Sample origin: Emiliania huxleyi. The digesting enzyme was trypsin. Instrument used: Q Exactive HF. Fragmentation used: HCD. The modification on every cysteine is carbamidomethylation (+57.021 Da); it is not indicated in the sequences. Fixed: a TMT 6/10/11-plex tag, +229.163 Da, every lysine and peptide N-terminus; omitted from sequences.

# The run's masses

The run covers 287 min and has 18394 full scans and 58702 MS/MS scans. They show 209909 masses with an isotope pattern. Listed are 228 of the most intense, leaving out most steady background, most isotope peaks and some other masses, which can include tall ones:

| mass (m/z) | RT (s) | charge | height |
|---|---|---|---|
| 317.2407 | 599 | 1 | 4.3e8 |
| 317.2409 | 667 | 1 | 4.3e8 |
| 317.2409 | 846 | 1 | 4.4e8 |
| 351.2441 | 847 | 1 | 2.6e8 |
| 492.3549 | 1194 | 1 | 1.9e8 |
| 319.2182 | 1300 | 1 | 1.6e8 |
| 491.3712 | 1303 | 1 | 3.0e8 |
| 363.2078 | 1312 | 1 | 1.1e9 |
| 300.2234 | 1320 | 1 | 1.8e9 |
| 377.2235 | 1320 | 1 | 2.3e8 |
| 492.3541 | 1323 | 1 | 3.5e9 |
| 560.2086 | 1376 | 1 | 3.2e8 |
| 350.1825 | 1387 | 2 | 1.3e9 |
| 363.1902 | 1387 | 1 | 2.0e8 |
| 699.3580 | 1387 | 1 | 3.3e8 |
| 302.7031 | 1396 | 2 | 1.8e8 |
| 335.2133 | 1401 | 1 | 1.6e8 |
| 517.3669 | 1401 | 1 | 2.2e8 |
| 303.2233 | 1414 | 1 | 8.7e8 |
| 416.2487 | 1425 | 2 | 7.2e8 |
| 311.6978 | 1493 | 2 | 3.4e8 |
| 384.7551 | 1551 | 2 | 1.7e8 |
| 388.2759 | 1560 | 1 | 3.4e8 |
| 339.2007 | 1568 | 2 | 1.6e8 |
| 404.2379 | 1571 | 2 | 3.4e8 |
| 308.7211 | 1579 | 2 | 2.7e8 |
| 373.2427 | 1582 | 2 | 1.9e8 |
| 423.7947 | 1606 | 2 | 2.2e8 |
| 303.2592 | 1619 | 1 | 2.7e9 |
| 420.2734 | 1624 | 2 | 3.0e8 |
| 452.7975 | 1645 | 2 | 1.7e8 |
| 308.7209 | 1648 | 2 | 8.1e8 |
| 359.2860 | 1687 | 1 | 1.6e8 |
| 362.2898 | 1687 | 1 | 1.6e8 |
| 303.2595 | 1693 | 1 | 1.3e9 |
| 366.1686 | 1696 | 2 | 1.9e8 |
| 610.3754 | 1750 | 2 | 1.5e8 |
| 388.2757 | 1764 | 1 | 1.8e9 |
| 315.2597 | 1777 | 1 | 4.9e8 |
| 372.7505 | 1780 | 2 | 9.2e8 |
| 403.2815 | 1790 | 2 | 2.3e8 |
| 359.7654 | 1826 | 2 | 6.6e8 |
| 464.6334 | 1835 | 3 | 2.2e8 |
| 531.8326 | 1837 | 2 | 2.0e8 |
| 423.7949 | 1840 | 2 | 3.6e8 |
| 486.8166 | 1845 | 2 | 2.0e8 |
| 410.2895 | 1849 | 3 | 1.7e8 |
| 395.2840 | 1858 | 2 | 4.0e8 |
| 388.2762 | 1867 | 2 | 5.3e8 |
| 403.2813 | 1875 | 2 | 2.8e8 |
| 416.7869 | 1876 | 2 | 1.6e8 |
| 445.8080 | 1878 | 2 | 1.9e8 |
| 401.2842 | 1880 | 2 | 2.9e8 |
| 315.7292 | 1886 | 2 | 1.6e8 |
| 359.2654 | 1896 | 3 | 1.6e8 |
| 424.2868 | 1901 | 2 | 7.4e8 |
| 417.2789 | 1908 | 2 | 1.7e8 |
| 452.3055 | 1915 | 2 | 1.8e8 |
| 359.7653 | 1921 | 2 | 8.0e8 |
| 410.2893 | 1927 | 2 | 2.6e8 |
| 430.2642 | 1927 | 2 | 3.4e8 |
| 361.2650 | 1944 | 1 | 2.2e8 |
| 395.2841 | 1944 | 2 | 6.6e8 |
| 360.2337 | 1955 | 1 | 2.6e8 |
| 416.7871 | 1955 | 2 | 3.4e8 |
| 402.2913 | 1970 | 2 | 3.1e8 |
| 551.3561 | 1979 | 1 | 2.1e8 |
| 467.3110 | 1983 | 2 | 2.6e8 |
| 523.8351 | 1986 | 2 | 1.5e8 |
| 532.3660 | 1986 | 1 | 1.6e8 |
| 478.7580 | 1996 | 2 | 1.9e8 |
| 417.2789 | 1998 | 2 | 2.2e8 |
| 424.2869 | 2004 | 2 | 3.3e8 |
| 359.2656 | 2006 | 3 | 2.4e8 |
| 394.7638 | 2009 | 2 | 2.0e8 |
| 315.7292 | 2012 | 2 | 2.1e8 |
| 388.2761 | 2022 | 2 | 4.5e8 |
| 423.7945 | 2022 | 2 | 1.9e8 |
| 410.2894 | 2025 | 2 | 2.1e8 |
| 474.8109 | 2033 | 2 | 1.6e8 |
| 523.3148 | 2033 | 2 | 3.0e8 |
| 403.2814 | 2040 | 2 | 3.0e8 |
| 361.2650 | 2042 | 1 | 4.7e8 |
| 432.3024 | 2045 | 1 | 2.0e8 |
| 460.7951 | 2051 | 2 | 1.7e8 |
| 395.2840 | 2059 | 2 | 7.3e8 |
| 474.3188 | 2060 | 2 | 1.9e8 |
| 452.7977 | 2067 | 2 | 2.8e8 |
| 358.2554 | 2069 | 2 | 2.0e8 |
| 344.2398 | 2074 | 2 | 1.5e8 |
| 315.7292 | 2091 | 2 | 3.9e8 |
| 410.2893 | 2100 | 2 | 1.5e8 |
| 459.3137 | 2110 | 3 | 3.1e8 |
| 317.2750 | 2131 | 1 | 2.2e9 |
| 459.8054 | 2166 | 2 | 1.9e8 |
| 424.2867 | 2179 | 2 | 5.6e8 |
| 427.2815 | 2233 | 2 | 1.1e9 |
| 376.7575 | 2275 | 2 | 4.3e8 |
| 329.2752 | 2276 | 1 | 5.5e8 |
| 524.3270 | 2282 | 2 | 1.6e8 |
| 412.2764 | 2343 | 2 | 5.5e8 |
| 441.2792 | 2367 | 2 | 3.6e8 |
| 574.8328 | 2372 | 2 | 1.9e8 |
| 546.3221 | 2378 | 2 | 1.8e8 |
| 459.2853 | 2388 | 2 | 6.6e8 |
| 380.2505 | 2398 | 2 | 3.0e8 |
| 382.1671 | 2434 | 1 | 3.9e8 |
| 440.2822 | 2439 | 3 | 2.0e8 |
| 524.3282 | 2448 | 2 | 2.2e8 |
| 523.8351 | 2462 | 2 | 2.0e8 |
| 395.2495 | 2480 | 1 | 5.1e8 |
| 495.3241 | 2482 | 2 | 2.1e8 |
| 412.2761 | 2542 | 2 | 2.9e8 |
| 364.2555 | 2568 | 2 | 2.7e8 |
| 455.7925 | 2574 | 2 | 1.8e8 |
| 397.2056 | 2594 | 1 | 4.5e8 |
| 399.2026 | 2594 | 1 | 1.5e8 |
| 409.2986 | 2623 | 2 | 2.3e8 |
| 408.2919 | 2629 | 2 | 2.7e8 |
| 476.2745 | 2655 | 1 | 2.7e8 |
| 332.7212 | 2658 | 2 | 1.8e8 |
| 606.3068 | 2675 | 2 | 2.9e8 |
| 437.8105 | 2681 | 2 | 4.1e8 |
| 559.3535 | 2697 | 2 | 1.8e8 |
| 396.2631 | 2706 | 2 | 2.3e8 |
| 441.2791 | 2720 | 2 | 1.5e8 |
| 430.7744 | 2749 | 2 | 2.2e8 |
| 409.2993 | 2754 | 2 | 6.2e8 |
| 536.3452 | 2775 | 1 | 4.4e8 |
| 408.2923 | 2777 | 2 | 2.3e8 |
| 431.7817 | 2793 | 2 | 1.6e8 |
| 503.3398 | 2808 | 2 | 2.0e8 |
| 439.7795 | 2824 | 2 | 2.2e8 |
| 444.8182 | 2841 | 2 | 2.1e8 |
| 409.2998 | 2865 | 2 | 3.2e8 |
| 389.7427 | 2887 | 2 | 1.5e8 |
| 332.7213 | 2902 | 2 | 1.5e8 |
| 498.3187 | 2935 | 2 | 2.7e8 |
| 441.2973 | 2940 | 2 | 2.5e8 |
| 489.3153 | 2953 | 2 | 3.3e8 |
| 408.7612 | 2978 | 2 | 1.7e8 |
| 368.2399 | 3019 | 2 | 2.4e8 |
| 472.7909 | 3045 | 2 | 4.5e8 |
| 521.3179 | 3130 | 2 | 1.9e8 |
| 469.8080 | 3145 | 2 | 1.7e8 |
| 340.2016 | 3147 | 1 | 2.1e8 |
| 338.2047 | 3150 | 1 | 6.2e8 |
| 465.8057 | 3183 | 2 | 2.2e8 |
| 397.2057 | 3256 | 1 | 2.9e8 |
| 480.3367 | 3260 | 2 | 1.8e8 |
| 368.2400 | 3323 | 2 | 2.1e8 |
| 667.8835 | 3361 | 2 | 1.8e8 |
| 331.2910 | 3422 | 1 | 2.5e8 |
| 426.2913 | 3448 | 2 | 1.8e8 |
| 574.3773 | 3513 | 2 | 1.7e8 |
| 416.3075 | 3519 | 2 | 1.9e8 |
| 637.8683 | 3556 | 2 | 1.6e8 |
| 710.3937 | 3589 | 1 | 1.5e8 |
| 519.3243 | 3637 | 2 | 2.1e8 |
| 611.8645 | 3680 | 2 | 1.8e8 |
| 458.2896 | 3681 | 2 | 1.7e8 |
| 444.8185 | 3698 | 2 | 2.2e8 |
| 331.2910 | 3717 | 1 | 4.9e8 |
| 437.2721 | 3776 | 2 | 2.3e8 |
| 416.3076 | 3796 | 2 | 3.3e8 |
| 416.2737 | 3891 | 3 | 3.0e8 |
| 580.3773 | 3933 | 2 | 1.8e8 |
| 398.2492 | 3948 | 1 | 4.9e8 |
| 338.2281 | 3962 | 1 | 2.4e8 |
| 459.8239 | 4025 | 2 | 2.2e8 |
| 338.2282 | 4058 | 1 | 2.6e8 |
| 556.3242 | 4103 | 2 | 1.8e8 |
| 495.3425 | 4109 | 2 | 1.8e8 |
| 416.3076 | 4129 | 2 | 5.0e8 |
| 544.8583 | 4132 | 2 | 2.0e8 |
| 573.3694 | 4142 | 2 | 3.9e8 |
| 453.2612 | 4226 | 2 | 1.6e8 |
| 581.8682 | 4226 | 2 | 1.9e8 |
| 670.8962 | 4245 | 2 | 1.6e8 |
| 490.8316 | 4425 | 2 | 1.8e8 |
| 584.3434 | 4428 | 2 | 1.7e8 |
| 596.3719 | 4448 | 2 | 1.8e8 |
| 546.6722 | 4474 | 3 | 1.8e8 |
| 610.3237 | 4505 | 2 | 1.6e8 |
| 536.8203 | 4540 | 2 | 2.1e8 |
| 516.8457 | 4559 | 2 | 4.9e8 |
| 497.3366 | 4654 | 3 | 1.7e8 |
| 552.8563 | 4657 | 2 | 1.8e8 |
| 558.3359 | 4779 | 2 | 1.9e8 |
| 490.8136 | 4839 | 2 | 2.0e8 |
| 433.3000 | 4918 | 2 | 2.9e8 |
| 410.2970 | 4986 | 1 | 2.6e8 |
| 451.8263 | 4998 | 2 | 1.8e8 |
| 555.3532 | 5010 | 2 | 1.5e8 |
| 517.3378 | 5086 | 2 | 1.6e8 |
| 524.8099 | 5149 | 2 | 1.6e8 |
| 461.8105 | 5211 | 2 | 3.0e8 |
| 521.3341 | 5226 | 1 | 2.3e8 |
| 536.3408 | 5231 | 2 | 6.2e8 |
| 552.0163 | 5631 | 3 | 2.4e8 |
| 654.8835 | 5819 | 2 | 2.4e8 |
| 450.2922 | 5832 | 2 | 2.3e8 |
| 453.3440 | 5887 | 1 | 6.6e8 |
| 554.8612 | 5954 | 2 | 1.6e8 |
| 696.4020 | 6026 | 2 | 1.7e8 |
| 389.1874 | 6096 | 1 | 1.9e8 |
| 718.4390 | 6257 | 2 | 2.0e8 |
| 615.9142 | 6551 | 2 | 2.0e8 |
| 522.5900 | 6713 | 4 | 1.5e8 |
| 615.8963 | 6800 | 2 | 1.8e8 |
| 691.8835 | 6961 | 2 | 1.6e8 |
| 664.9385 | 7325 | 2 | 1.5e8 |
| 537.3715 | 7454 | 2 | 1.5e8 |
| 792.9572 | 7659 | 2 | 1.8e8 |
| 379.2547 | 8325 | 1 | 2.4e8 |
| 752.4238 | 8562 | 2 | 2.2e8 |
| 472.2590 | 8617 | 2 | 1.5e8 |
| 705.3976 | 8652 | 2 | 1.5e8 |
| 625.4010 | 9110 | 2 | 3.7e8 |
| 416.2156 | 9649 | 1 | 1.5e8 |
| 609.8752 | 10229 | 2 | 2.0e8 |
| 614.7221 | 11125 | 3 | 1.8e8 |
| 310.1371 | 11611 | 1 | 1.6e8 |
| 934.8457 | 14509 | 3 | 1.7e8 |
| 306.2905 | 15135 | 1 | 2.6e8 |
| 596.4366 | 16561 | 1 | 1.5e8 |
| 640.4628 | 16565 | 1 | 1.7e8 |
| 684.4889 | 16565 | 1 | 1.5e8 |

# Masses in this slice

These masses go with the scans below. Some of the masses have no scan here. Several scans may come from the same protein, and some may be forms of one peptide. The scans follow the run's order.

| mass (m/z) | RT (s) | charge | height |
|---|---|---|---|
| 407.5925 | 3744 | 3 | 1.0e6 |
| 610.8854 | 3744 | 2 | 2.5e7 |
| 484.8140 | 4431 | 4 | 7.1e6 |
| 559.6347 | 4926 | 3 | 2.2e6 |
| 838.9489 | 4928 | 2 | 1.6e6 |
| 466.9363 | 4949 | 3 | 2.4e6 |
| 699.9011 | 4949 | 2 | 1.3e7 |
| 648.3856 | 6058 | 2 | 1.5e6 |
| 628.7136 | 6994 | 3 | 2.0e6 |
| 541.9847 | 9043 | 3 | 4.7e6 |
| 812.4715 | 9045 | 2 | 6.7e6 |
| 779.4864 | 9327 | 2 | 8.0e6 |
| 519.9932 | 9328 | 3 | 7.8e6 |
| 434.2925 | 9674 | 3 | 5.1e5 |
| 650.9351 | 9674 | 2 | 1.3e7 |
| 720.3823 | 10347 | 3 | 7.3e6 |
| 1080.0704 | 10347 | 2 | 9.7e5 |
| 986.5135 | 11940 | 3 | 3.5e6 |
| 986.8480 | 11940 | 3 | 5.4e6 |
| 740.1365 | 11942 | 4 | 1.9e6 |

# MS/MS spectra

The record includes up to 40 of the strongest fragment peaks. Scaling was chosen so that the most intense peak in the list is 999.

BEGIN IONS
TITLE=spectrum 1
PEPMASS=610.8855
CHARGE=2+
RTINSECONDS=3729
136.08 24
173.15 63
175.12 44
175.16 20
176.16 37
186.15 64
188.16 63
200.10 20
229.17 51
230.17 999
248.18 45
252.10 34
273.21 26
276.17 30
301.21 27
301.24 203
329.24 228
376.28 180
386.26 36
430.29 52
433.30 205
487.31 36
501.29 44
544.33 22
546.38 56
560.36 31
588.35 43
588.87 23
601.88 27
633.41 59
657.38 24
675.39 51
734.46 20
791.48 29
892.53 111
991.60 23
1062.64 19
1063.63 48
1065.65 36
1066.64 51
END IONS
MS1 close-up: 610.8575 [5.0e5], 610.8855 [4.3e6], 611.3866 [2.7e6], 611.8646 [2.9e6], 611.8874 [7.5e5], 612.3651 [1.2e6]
Peptide call: VTGTSIGK - 0.99
Peak assignments: 230.17 -> whole tag | 329.24 -> b1 | 433.30 -> y2 | 301.24 -> a1 | 376.28 -> y1 | 892.53 -> y7 | 633.41 -> y4 | 546.38 -> y3 | 430.29 -> b2 | 675.39 -> b5 | 588.35 -> b4 | 487.31 -> b3 | 560.36 -> a4 | 791.48 -> y6 | 601.88 -> p-H2O++ | 657.38 -> b5-H2O | 734.46 -> y5

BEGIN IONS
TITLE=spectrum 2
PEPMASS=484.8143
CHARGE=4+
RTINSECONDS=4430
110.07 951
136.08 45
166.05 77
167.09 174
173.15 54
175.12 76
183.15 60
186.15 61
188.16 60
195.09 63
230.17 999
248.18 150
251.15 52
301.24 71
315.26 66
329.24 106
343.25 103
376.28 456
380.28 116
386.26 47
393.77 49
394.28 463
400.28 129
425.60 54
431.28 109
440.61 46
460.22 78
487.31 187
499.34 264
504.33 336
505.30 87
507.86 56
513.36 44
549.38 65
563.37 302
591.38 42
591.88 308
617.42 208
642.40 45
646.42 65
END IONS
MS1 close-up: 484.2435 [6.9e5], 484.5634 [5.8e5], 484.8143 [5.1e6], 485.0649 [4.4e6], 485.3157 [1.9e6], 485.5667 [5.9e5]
Peptide call: ISKPIQGHLQK - 0.99
Peak assignments: 230.17 -> whole tag | 110.07 -> imm H | 394.28 -> b3++ | 376.28 -> y1 | 504.33 -> y2 | 591.88 -> b7++ | 563.37 -> b6++ | 499.34 -> b5++ | 617.42 -> y3 | 487.31 -> y2-NH3 | 167.09 -> internal-GH-CO | 343.25 -> b1 | 315.26 -> a1 | 195.09 -> internal-GH | 251.15 -> internal-HL | 440.61 -> b8+++

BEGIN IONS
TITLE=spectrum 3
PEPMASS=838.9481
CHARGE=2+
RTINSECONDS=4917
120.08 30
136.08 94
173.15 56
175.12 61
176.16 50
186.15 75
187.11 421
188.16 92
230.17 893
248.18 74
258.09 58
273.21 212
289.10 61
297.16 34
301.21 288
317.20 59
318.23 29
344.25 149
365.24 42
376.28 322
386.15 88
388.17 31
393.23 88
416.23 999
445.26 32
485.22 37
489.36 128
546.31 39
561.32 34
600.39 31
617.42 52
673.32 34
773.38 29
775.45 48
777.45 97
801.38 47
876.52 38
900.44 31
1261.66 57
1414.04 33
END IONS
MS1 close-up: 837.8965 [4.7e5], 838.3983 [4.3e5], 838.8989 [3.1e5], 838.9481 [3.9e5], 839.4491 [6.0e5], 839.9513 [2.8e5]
Peptide call: ADPCQVCQIK - 0.99
Peak assignments: 416.23 -> b2 | 230.17 -> whole tag | 376.28 -> y1 | 301.21 -> b1 | 273.21 -> a1 | 489.36 -> y2 | 777.45 -> y4 | 386.15 -> internal-PCQ | 289.10 -> internal-CQ | 258.09 -> internal-PC | 1261.66 -> y8 | 617.42 -> y3 | 801.38 -> b5 | 876.52 -> y5 | 485.22 -> internal-PCQV | 673.32 -> b4 | 900.44 -> b6 | 388.17 -> internal-CQV | 600.39 -> y3-NH3 | 773.38 -> a5

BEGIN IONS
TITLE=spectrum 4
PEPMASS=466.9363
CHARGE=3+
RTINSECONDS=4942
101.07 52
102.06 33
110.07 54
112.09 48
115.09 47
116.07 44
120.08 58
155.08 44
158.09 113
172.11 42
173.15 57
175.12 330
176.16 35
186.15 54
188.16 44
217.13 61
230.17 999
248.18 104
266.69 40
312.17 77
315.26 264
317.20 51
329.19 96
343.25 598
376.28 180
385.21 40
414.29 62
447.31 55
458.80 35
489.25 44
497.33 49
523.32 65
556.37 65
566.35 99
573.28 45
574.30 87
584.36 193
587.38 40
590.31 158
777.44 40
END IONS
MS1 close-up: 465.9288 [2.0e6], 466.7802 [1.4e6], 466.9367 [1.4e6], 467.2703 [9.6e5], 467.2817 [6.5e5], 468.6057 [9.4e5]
Peptide call: LPGSIGAGSTPGR - 0.99
Peak assignments: 230.17 -> whole tag | 343.25 -> b1 | 175.12 -> y1 | 315.26 -> a1 | 584.36 -> b4 | 158.09 -> y1-NH3 | 566.35 -> b4-H2O | 329.19 -> y3 | 574.30 -> y6 | 312.17 -> y3-NH3 | 556.37 -> a4 | 497.33 -> b3 | 112.09 -> imm R-NH3 | 155.08 -> internal-PG

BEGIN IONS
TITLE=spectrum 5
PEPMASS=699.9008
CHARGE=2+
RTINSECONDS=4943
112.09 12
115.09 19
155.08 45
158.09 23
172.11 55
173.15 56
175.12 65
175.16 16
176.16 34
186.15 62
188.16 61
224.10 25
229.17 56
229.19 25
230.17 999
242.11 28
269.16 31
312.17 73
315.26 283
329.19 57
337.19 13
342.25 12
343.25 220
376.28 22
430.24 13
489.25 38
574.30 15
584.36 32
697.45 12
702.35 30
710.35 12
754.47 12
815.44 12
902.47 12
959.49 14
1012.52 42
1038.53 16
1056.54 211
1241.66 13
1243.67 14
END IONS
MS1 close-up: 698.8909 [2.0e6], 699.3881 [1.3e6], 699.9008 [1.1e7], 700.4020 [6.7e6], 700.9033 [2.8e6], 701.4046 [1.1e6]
Same neutral mass as scan 4, in a different charge state and at about the same time. Recurring here: scan 4's b1, b4, y1, y3 and y6.
Peptide call: LPGSIGAGSTPGR - 0.99
Peak assignments: 230.17 -> whole tag | 315.26 -> a1 | 343.25 -> b1 | 1056.54 -> y12 | 312.17 -> y3-NH3 | 175.12 -> y1 | 329.19 -> y3 | 584.36 -> b4 | 702.35 -> y8 | 242.11 -> internal-PGS | 224.10 -> internal-PGS-H2O | 158.09 -> y1-NH3 | 1038.53 -> y12-H2O | 574.30 -> y6 | 959.49 -> y11 | 430.24 -> y4 | 902.47 -> y10 | 112.09 -> imm R-NH3 | 754.47 -> b6 | 815.44 -> y9 | 697.45 -> b5

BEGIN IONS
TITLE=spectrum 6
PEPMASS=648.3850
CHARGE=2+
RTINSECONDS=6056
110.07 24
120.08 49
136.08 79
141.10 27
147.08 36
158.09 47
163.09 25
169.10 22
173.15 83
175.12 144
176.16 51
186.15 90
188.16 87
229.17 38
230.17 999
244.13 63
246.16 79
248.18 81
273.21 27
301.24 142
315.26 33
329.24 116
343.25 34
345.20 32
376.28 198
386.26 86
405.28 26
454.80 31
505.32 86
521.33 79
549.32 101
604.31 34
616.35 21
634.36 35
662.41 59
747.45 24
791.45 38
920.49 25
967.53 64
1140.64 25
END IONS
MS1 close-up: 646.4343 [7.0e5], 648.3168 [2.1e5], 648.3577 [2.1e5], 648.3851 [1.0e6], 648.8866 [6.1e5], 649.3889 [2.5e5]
Peptide call: VGYLEEK - 0.99
Peak assignments: 230.17 -> whole tag | 376.28 -> y1 | 301.24 -> a1 | 329.24 -> b1 | 549.32 -> b3 | 386.26 -> b2 | 505.32 -> y2 | 136.08 -> imm Y | 521.33 -> a3 | 967.53 -> y6 | 662.41 -> b4 | 791.45 -> b5 | 634.36 -> y3 | 920.49 -> b6 | 747.45 -> y4 | 616.35 -> y3-H2O

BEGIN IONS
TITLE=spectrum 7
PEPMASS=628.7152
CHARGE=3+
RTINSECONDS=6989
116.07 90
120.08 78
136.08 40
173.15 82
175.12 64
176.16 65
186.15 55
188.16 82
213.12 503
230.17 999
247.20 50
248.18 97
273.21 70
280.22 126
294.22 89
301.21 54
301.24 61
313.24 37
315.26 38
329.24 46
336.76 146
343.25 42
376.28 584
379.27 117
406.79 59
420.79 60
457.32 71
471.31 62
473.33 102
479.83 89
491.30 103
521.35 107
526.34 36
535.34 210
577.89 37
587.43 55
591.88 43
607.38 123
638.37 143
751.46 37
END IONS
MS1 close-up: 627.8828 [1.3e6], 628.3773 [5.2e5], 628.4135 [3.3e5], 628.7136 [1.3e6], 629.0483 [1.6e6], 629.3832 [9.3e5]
Peptide call: KIGM[+15.9949]TQIFDK - 0.99
Peak assignments: 230.17 -> whole tag | 376.28 -> y1 | 638.37 -> y3 | 607.38 -> p-CH4SO+++ | 379.27 -> b3++ | 491.30 -> y2 | 294.22 -> b1++ | 120.08 -> imm F | 587.43 -> b1 | 751.46 -> y4

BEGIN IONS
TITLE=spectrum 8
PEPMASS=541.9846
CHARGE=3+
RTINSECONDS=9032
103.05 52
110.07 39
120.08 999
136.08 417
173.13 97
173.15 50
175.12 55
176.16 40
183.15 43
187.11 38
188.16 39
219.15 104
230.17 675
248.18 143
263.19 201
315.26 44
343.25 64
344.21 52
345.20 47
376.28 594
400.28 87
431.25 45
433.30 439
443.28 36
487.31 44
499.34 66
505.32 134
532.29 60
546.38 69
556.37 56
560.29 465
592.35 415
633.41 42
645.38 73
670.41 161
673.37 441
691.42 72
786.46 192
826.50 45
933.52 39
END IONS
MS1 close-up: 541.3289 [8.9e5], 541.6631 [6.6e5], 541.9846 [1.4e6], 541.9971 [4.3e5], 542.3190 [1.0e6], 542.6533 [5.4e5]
Peptide call: NSEILFVSEK - 0.99
Peak assignments: 120.08 -> imm F | 230.17 -> whole tag | 376.28 -> y1 | 560.29 -> b3 | 673.37 -> b4 | 592.35 -> y3 | 786.46 -> b5 | 505.32 -> y2 | 645.38 -> a4 | 691.42 -> y4 | 532.29 -> a3 | 344.21 -> b1 | 431.25 -> b2 | 487.31 -> y2-H2O | 933.52 -> b6 | 187.11 -> internal-VS
Probably mixed in: IGVGNVGYSIGK, 3+, precursor 541.33. Ions: 400.28 -> b2 | 433.30 -> y2 | 499.34 -> b3 | 546.38 -> y3 | 556.37 -> b4 | 633.41 -> y4 | 670.41 -> b5 | 826.50 -> b7

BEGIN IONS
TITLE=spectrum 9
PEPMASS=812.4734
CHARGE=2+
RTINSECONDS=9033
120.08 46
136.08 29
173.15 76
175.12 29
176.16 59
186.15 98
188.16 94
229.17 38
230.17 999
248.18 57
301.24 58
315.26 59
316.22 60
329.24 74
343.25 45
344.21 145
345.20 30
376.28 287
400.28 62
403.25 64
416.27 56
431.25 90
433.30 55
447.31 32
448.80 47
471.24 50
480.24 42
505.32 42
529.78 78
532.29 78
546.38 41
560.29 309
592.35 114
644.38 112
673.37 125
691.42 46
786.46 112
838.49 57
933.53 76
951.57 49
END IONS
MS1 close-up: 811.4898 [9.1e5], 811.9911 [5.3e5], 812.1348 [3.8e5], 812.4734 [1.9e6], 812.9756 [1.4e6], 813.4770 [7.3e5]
The same neutral mass as scan 8, in a different charge state and at about the same time. Recurring here: that scan's b3, b4, b5, b6, y1, y2, y3 and y4.
Peptide call: NSEILFVSEK - 0.99
Peak assignments: 230.17 -> whole tag | 560.29 -> b3 | 376.28 -> y1 | 344.21 -> b1 | 673.37 -> b4 | 592.35 -> y3 | 786.46 -> b5 | 431.25 -> b2 | 532.29 -> a3 | 933.53 -> b6 | 403.25 -> a2 | 316.22 -> a1 | 838.49 -> y5 | 951.57 -> y6 | 691.42 -> y4 | 120.08 -> imm F | 505.32 -> y2

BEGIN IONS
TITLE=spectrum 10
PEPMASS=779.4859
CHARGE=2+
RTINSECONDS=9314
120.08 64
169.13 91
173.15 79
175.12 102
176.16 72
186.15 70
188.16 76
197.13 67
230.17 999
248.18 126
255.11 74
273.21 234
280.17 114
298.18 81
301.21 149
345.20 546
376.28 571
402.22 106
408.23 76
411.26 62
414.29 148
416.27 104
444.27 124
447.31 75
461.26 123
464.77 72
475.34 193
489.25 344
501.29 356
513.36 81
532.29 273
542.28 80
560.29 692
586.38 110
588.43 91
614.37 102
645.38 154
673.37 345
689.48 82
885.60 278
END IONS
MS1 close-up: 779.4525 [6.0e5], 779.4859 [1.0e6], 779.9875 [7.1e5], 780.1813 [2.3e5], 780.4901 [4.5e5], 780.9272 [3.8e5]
Peptide call: DGSAIPVTLVK - 0.99
Peak assignments: 230.17 -> whole tag | 560.29 -> b4 | 376.28 -> y1 | 345.20 -> b1 | 673.37 -> b5 | 489.25 -> b3 | 885.60 -> y6 | 532.29 -> a4 | 475.34 -> y2 | 645.38 -> a5 | 461.26 -> a3 | 280.17 -> internal-PVT-H2O | 402.22 -> b2 | 588.43 -> y3 | 169.13 -> internal-PV-CO | 689.48 -> y4 | 298.18 -> internal-PVT | 542.28 -> b4-H2O | 197.13 -> internal-PV | 411.26 -> internal-IPVT

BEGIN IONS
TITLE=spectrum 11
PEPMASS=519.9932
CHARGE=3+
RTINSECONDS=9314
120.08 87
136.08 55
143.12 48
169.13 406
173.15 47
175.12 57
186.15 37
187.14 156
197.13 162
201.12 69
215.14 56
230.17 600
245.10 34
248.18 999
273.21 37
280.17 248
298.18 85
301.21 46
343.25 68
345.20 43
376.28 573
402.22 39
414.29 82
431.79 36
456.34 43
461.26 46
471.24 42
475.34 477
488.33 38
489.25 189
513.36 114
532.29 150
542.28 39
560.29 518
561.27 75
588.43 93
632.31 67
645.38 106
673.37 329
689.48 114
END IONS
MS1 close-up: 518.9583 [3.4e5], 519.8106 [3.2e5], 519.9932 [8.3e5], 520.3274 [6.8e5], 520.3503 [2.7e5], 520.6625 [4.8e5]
The same neutral mass as scan 10, in a different charge state and at about the same time. Recurring here: that scan's b2, b3, b4, b5, y1, y2, y3 and y4.
Peptide call: DGSAIPVTLVK - 0.99
Peak assignments: 230.17 -> whole tag | 376.28 -> y1 | 560.29 -> b4 | 475.34 -> y2 | 673.37 -> b5 | 280.17 -> internal-PVT-H2O | 489.25 -> b3 | 532.29 -> a4 | 689.48 -> y4 | 645.38 -> a5 | 588.43 -> y3 | 298.18 -> internal-PVT | 461.26 -> a3 | 345.20 -> b1 | 471.24 -> b3-H2O | 542.28 -> b4-H2O | 402.22 -> b2

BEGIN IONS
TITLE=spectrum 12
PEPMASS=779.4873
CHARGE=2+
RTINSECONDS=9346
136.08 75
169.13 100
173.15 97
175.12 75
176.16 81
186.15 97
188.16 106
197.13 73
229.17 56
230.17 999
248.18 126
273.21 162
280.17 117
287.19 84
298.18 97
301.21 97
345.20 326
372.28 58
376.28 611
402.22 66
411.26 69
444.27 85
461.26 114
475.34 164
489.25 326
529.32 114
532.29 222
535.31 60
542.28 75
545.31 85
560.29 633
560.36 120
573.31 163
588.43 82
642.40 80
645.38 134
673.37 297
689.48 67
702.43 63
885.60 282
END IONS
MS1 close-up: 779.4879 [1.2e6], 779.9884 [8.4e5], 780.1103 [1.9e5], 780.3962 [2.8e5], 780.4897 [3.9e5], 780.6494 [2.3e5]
The same neutral mass as scan 11, at another charge. Shared peaks include scan 11's b2, b3, b4, b5, y1, y2, y3 and y4.
Peptide call: DGSAIPVTLVK - 0.99
Peak assignments: 230.17 -> whole tag | 560.29 -> b4 | 376.28 -> y1 | 489.25 -> b3 | 345.20 -> b1 | 673.37 -> b5 | 885.60 -> y6 | 532.29 -> a4 | 475.34 -> y2 | 645.38 -> a5 | 280.17 -> internal-PVT-H2O | 461.26 -> a3 | 169.13 -> internal-PV-CO | 298.18 -> internal-PVT | 588.43 -> y3 | 542.28 -> b4-H2O | 197.13 -> internal-PV | 411.26 -> internal-IPVT | 689.48 -> y4 | 402.22 -> b2

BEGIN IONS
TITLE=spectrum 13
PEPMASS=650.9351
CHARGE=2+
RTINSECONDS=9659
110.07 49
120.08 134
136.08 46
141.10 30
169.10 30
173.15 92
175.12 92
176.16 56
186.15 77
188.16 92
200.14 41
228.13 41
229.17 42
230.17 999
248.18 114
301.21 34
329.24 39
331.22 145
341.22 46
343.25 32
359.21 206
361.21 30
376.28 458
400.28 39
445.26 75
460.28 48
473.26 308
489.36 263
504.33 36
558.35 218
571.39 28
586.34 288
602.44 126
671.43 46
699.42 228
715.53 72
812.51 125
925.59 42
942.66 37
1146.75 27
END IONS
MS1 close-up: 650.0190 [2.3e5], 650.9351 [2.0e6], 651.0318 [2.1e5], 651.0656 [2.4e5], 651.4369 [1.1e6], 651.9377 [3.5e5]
Peptide call: ENILILK - 0.99
Peak assignments: 230.17 -> whole tag | 376.28 -> y1 | 473.26 -> b2 | 586.34 -> b3 | 489.36 -> y2 | 699.42 -> b4 | 558.35 -> a3 | 359.21 -> b1 | 331.22 -> a1 | 602.44 -> y3 | 812.51 -> b5 | 445.26 -> a2 | 715.53 -> y4 | 341.22 -> internal-NIL | 671.43 -> a4 | 925.59 -> b6 | 200.14 -> internal-NI-CO | 228.13 -> internal-NI | 942.66 -> y6

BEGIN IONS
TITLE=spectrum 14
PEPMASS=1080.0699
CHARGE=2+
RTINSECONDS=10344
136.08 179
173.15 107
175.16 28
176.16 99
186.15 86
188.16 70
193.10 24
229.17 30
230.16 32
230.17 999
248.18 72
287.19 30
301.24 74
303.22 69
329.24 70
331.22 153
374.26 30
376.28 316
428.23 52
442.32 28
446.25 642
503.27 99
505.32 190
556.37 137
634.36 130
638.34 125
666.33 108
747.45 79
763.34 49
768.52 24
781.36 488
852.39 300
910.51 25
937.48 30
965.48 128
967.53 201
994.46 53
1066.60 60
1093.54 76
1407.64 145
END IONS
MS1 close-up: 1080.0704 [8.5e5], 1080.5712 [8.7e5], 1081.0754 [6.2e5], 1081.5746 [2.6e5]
Compared with scan 6, this peptide measures about 863.37 Da heavier. Recurring here: scan 6's y1, y2, y3, y4 and y6.
Peptide call: TDGYDAIQVGYLEEK - 0.99
Peak assignments: 230.17 -> whole tag | 446.25 -> b2 | 781.36 -> b5 | 376.28 -> y1 | 852.39 -> b6 | 967.53 -> y6 | 505.32 -> y2 | 136.08 -> imm Y | 331.22 -> b1 | 634.36 -> y3 | 965.48 -> b7 | 638.34 -> a4 | 666.33 -> b4 | 503.27 -> b3 | 747.45 -> y4 | 1093.54 -> b8 | 303.22 -> a1 | 1066.60 -> y7 | 428.23 -> b2-H2O | 763.34 -> b5-H2O | 937.48 -> a7 | 910.51 -> y5

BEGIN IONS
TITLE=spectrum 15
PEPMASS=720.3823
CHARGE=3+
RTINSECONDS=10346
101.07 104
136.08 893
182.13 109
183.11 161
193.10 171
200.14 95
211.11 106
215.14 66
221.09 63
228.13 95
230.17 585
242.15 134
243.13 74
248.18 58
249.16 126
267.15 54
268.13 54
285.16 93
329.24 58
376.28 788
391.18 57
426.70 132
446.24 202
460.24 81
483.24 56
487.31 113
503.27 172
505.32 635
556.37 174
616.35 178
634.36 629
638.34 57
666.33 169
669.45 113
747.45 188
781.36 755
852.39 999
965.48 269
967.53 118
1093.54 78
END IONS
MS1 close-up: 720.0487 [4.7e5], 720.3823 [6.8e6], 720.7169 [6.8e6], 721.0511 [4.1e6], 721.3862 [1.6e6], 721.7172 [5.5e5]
Same neutral mass as scan 14, at another charge and at about the same time. Shared peaks include scan 14's b6, b7, b8, y1, y2, y3, y4 and y6.
Peptide call: TDGYDAIQVGYLEEK - 0.99
Peak assignments: 852.39 -> b6 | 136.08 -> imm Y | 376.28 -> y1 | 781.36 -> b5 | 505.32 -> y2 | 634.36 -> y3 | 230.17 -> whole tag | 965.48 -> b7 | 446.24 -> b2 | 747.45 -> y4 | 616.35 -> y3-H2O | 503.27 -> b3 | 193.10 -> internal-GY-CO | 666.33 -> b4 | 242.15 -> internal-IQ | 967.53 -> y6 | 487.31 -> y2-H2O | 101.07 -> imm Q | 200.14 -> internal-QV-CO | 228.13 -> internal-QV | 285.16 -> internal-QVG | 1093.54 -> b8 | 243.13 -> internal-LE | 215.14 -> internal-LE-CO | 221.09 -> internal-GY | 638.34 -> a4

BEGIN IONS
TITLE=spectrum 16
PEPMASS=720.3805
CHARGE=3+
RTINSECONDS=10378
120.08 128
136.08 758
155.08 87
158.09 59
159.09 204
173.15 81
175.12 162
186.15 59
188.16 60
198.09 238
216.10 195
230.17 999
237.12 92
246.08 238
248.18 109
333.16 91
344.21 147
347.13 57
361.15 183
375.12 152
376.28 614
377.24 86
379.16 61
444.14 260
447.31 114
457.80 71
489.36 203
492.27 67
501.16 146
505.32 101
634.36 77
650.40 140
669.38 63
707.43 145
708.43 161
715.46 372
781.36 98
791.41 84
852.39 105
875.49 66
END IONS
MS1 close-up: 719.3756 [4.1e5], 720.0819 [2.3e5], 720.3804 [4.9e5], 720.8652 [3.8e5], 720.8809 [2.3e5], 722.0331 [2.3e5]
Same precursor as scan 15. The peaks in common include scan 15's b5, b6, y1, y2 and y3.
Peptide call: TDGYDAIQVGYLEEK - 0.90
Peak assignments: 230.17 -> whole tag | 136.08 -> imm Y | 376.28 -> y1 | 852.39 -> b6 | 505.32 -> y2 | 781.36 -> b5 | 634.36 -> y3

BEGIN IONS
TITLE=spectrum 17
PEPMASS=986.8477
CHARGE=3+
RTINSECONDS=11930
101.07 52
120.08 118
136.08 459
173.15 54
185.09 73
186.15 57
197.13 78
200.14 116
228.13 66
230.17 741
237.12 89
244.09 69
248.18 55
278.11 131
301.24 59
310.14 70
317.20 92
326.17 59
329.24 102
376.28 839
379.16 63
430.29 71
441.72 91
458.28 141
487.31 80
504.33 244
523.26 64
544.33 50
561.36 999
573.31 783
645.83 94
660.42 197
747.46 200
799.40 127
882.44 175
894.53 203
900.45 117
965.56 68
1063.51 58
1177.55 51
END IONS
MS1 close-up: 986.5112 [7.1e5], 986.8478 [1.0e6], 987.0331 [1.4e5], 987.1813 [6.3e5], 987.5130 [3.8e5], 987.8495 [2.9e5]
Peptide call: VEDPETYNLGDQITTSAFSVGQK as its M+1 isotope - 0.99
Peak assignments: 561.36 -> y3 | 376.28 -> y1 | 573.31 -> b3 | 230.17 -> whole tag | 136.08 -> imm Y | 504.33 -> y2 | 894.53 -> y6 | 747.46 -> y5 | 660.42 -> y4 | 882.44 -> b6-H2O | 458.28 -> b2 | 278.11 -> internal-YN | 799.40 -> b5 | 120.08 -> imm F | 900.45 -> b6 | 200.14 -> internal-NL-CO | 329.24 -> b1 | 487.31 -> y2-NH3 | 430.29 -> a2 | 244.09 -> internal-DQ | 965.56 -> y7 | 228.13 -> internal-NL | 379.16 -> internal-TYN | 301.24 -> a1 | 1063.51 -> b7 | 101.07 -> imm Q | 1177.55 -> b8 | 544.33 -> y3-NH3

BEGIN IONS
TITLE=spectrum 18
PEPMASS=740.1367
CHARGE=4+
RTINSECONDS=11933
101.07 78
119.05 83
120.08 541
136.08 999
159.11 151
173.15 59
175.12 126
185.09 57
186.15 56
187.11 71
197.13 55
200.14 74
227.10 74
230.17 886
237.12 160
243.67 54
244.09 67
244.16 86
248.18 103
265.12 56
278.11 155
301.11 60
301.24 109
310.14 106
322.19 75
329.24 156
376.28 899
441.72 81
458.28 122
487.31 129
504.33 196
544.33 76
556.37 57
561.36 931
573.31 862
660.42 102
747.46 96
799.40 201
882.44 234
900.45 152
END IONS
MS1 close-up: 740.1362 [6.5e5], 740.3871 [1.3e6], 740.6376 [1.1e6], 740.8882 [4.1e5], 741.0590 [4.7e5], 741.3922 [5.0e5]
Peptide call: VEDPETYNLGDQITTSAFSVGQK - 0.90
Peak assignments: 136.08 -> imm Y | 561.36 -> y3 | 376.28 -> y1 | 230.17 -> whole tag | 573.31 -> b3 | 120.08 -> imm F | 882.44 -> b6-H2O | 799.40 -> b5 | 504.33 -> y2 | 237.12 -> internal-TY-CO | 329.24 -> b1 | 278.11 -> internal-YN | 900.45 -> b6 | 159.11 -> internal-SV-CO | 487.31 -> y2-NH3 | 458.28 -> b2 | 301.24 -> a1 | 660.42 -> y4 | 747.46 -> y5 | 244.16 -> y2-NH3++ | 101.07 -> imm Q | 544.33 -> y3-NH3 | 227.10 -> internal-PE | 187.11 -> internal-SV | 244.09 -> internal-DQ | 301.11 -> internal-GDQ | 265.12 -> internal-TY

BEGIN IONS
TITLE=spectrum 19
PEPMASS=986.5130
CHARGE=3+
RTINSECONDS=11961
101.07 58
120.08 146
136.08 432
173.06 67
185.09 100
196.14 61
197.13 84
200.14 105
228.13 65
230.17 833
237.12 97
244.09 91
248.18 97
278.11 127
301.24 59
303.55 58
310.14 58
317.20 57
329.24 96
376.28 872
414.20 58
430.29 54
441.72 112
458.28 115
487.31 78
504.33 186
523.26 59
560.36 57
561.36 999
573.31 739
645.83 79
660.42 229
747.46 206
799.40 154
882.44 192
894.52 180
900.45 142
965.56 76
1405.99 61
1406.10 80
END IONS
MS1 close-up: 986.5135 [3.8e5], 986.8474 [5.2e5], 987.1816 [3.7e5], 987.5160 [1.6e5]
Same neutral mass as scan 18, at another charge and at about the same time. The peaks in common include scan 18's b3, b5, b6, y1, y2, y3, y4 and y5.
Peptide call: VEDPETYNLGDQITTSAFSVGQK - 0.99
Peak assignments: 561.36 -> y3 | 376.28 -> y1 | 230.17 -> whole tag | 573.31 -> b3 | 136.08 -> imm Y | 660.42 -> y4 | 747.46 -> y5 | 882.44 -> b6-H2O | 504.33 -> y2 | 894.52 -> y6 | 799.40 -> b5 | 120.08 -> imm F | 900.45 -> b6 | 278.11 -> internal-YN | 458.28 -> b2 | 200.14 -> internal-NL-CO | 329.24 -> b1 | 244.09 -> internal-DQ | 487.31 -> y2-NH3 | 965.56 -> y7 | 173.06 -> internal-GD | 228.13 -> internal-NL | 301.24 -> a1 | 414.20 -> internal-LGDQ | 101.07 -> imm Q | 430.29 -> a2

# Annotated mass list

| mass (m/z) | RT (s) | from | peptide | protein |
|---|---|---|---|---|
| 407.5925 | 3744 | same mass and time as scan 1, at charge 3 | VTGTSIGK | rpl3 |
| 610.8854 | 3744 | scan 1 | VTGTSIGK | rpl3 |
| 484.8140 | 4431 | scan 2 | ISKPIQGHLQK | rpl3 |
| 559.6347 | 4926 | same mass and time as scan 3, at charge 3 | ADPCQVCQIK | rpl3 |
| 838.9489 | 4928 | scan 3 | ADPCQVCQIK | rpl3 |
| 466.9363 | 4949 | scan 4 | LPGSIGAGSTPGR | rpl3 |
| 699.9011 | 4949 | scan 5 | LPGSIGAGSTPGR | rpl3 |
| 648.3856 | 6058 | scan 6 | VGYLEEK | rpl3 |
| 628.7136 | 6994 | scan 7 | KIGM[+15.9949]TQIFDK | rpl3 |
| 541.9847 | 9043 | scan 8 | NSEILFVSEK | rpl3 |
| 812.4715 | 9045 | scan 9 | NSEILFVSEK | rpl3 |
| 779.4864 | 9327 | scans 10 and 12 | DGSAIPVTLVK | rpl3 |
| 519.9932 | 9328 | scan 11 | DGSAIPVTLVK | rpl3 |
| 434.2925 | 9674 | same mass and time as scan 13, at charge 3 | ENILILK | rpl3 |
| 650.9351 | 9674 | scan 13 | ENILILK | rpl3 |
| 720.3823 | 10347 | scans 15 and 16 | TDGYDAIQVGYLEEK | rpl3 |
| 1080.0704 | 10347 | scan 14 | TDGYDAIQVGYLEEK | rpl3 |
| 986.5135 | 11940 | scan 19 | VEDPETYNLGDQITTSAFSVGQK | rpl3 |
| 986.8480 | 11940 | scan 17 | VEDPETYNLGDQITTSAFSVGQK as its M+1 isotope | rpl3 |
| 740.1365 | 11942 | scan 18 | VEDPETYNLGDQITTSAFSVGQK | rpl3 |

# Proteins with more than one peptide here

- Scans 1, 2, 3, 4, 5, 6, 7, 8, 9, 10, 11, 12, 13, 14, 15, 16, 17, 18 and 19: 11 peptides of Large ribosomal subunit protein uL3c (rpl3, Q4G364). These scans cover residues 9-39, 43-57, 61-71, 85-107, 110-117, 142-154 and 174-190 of its 207 residues.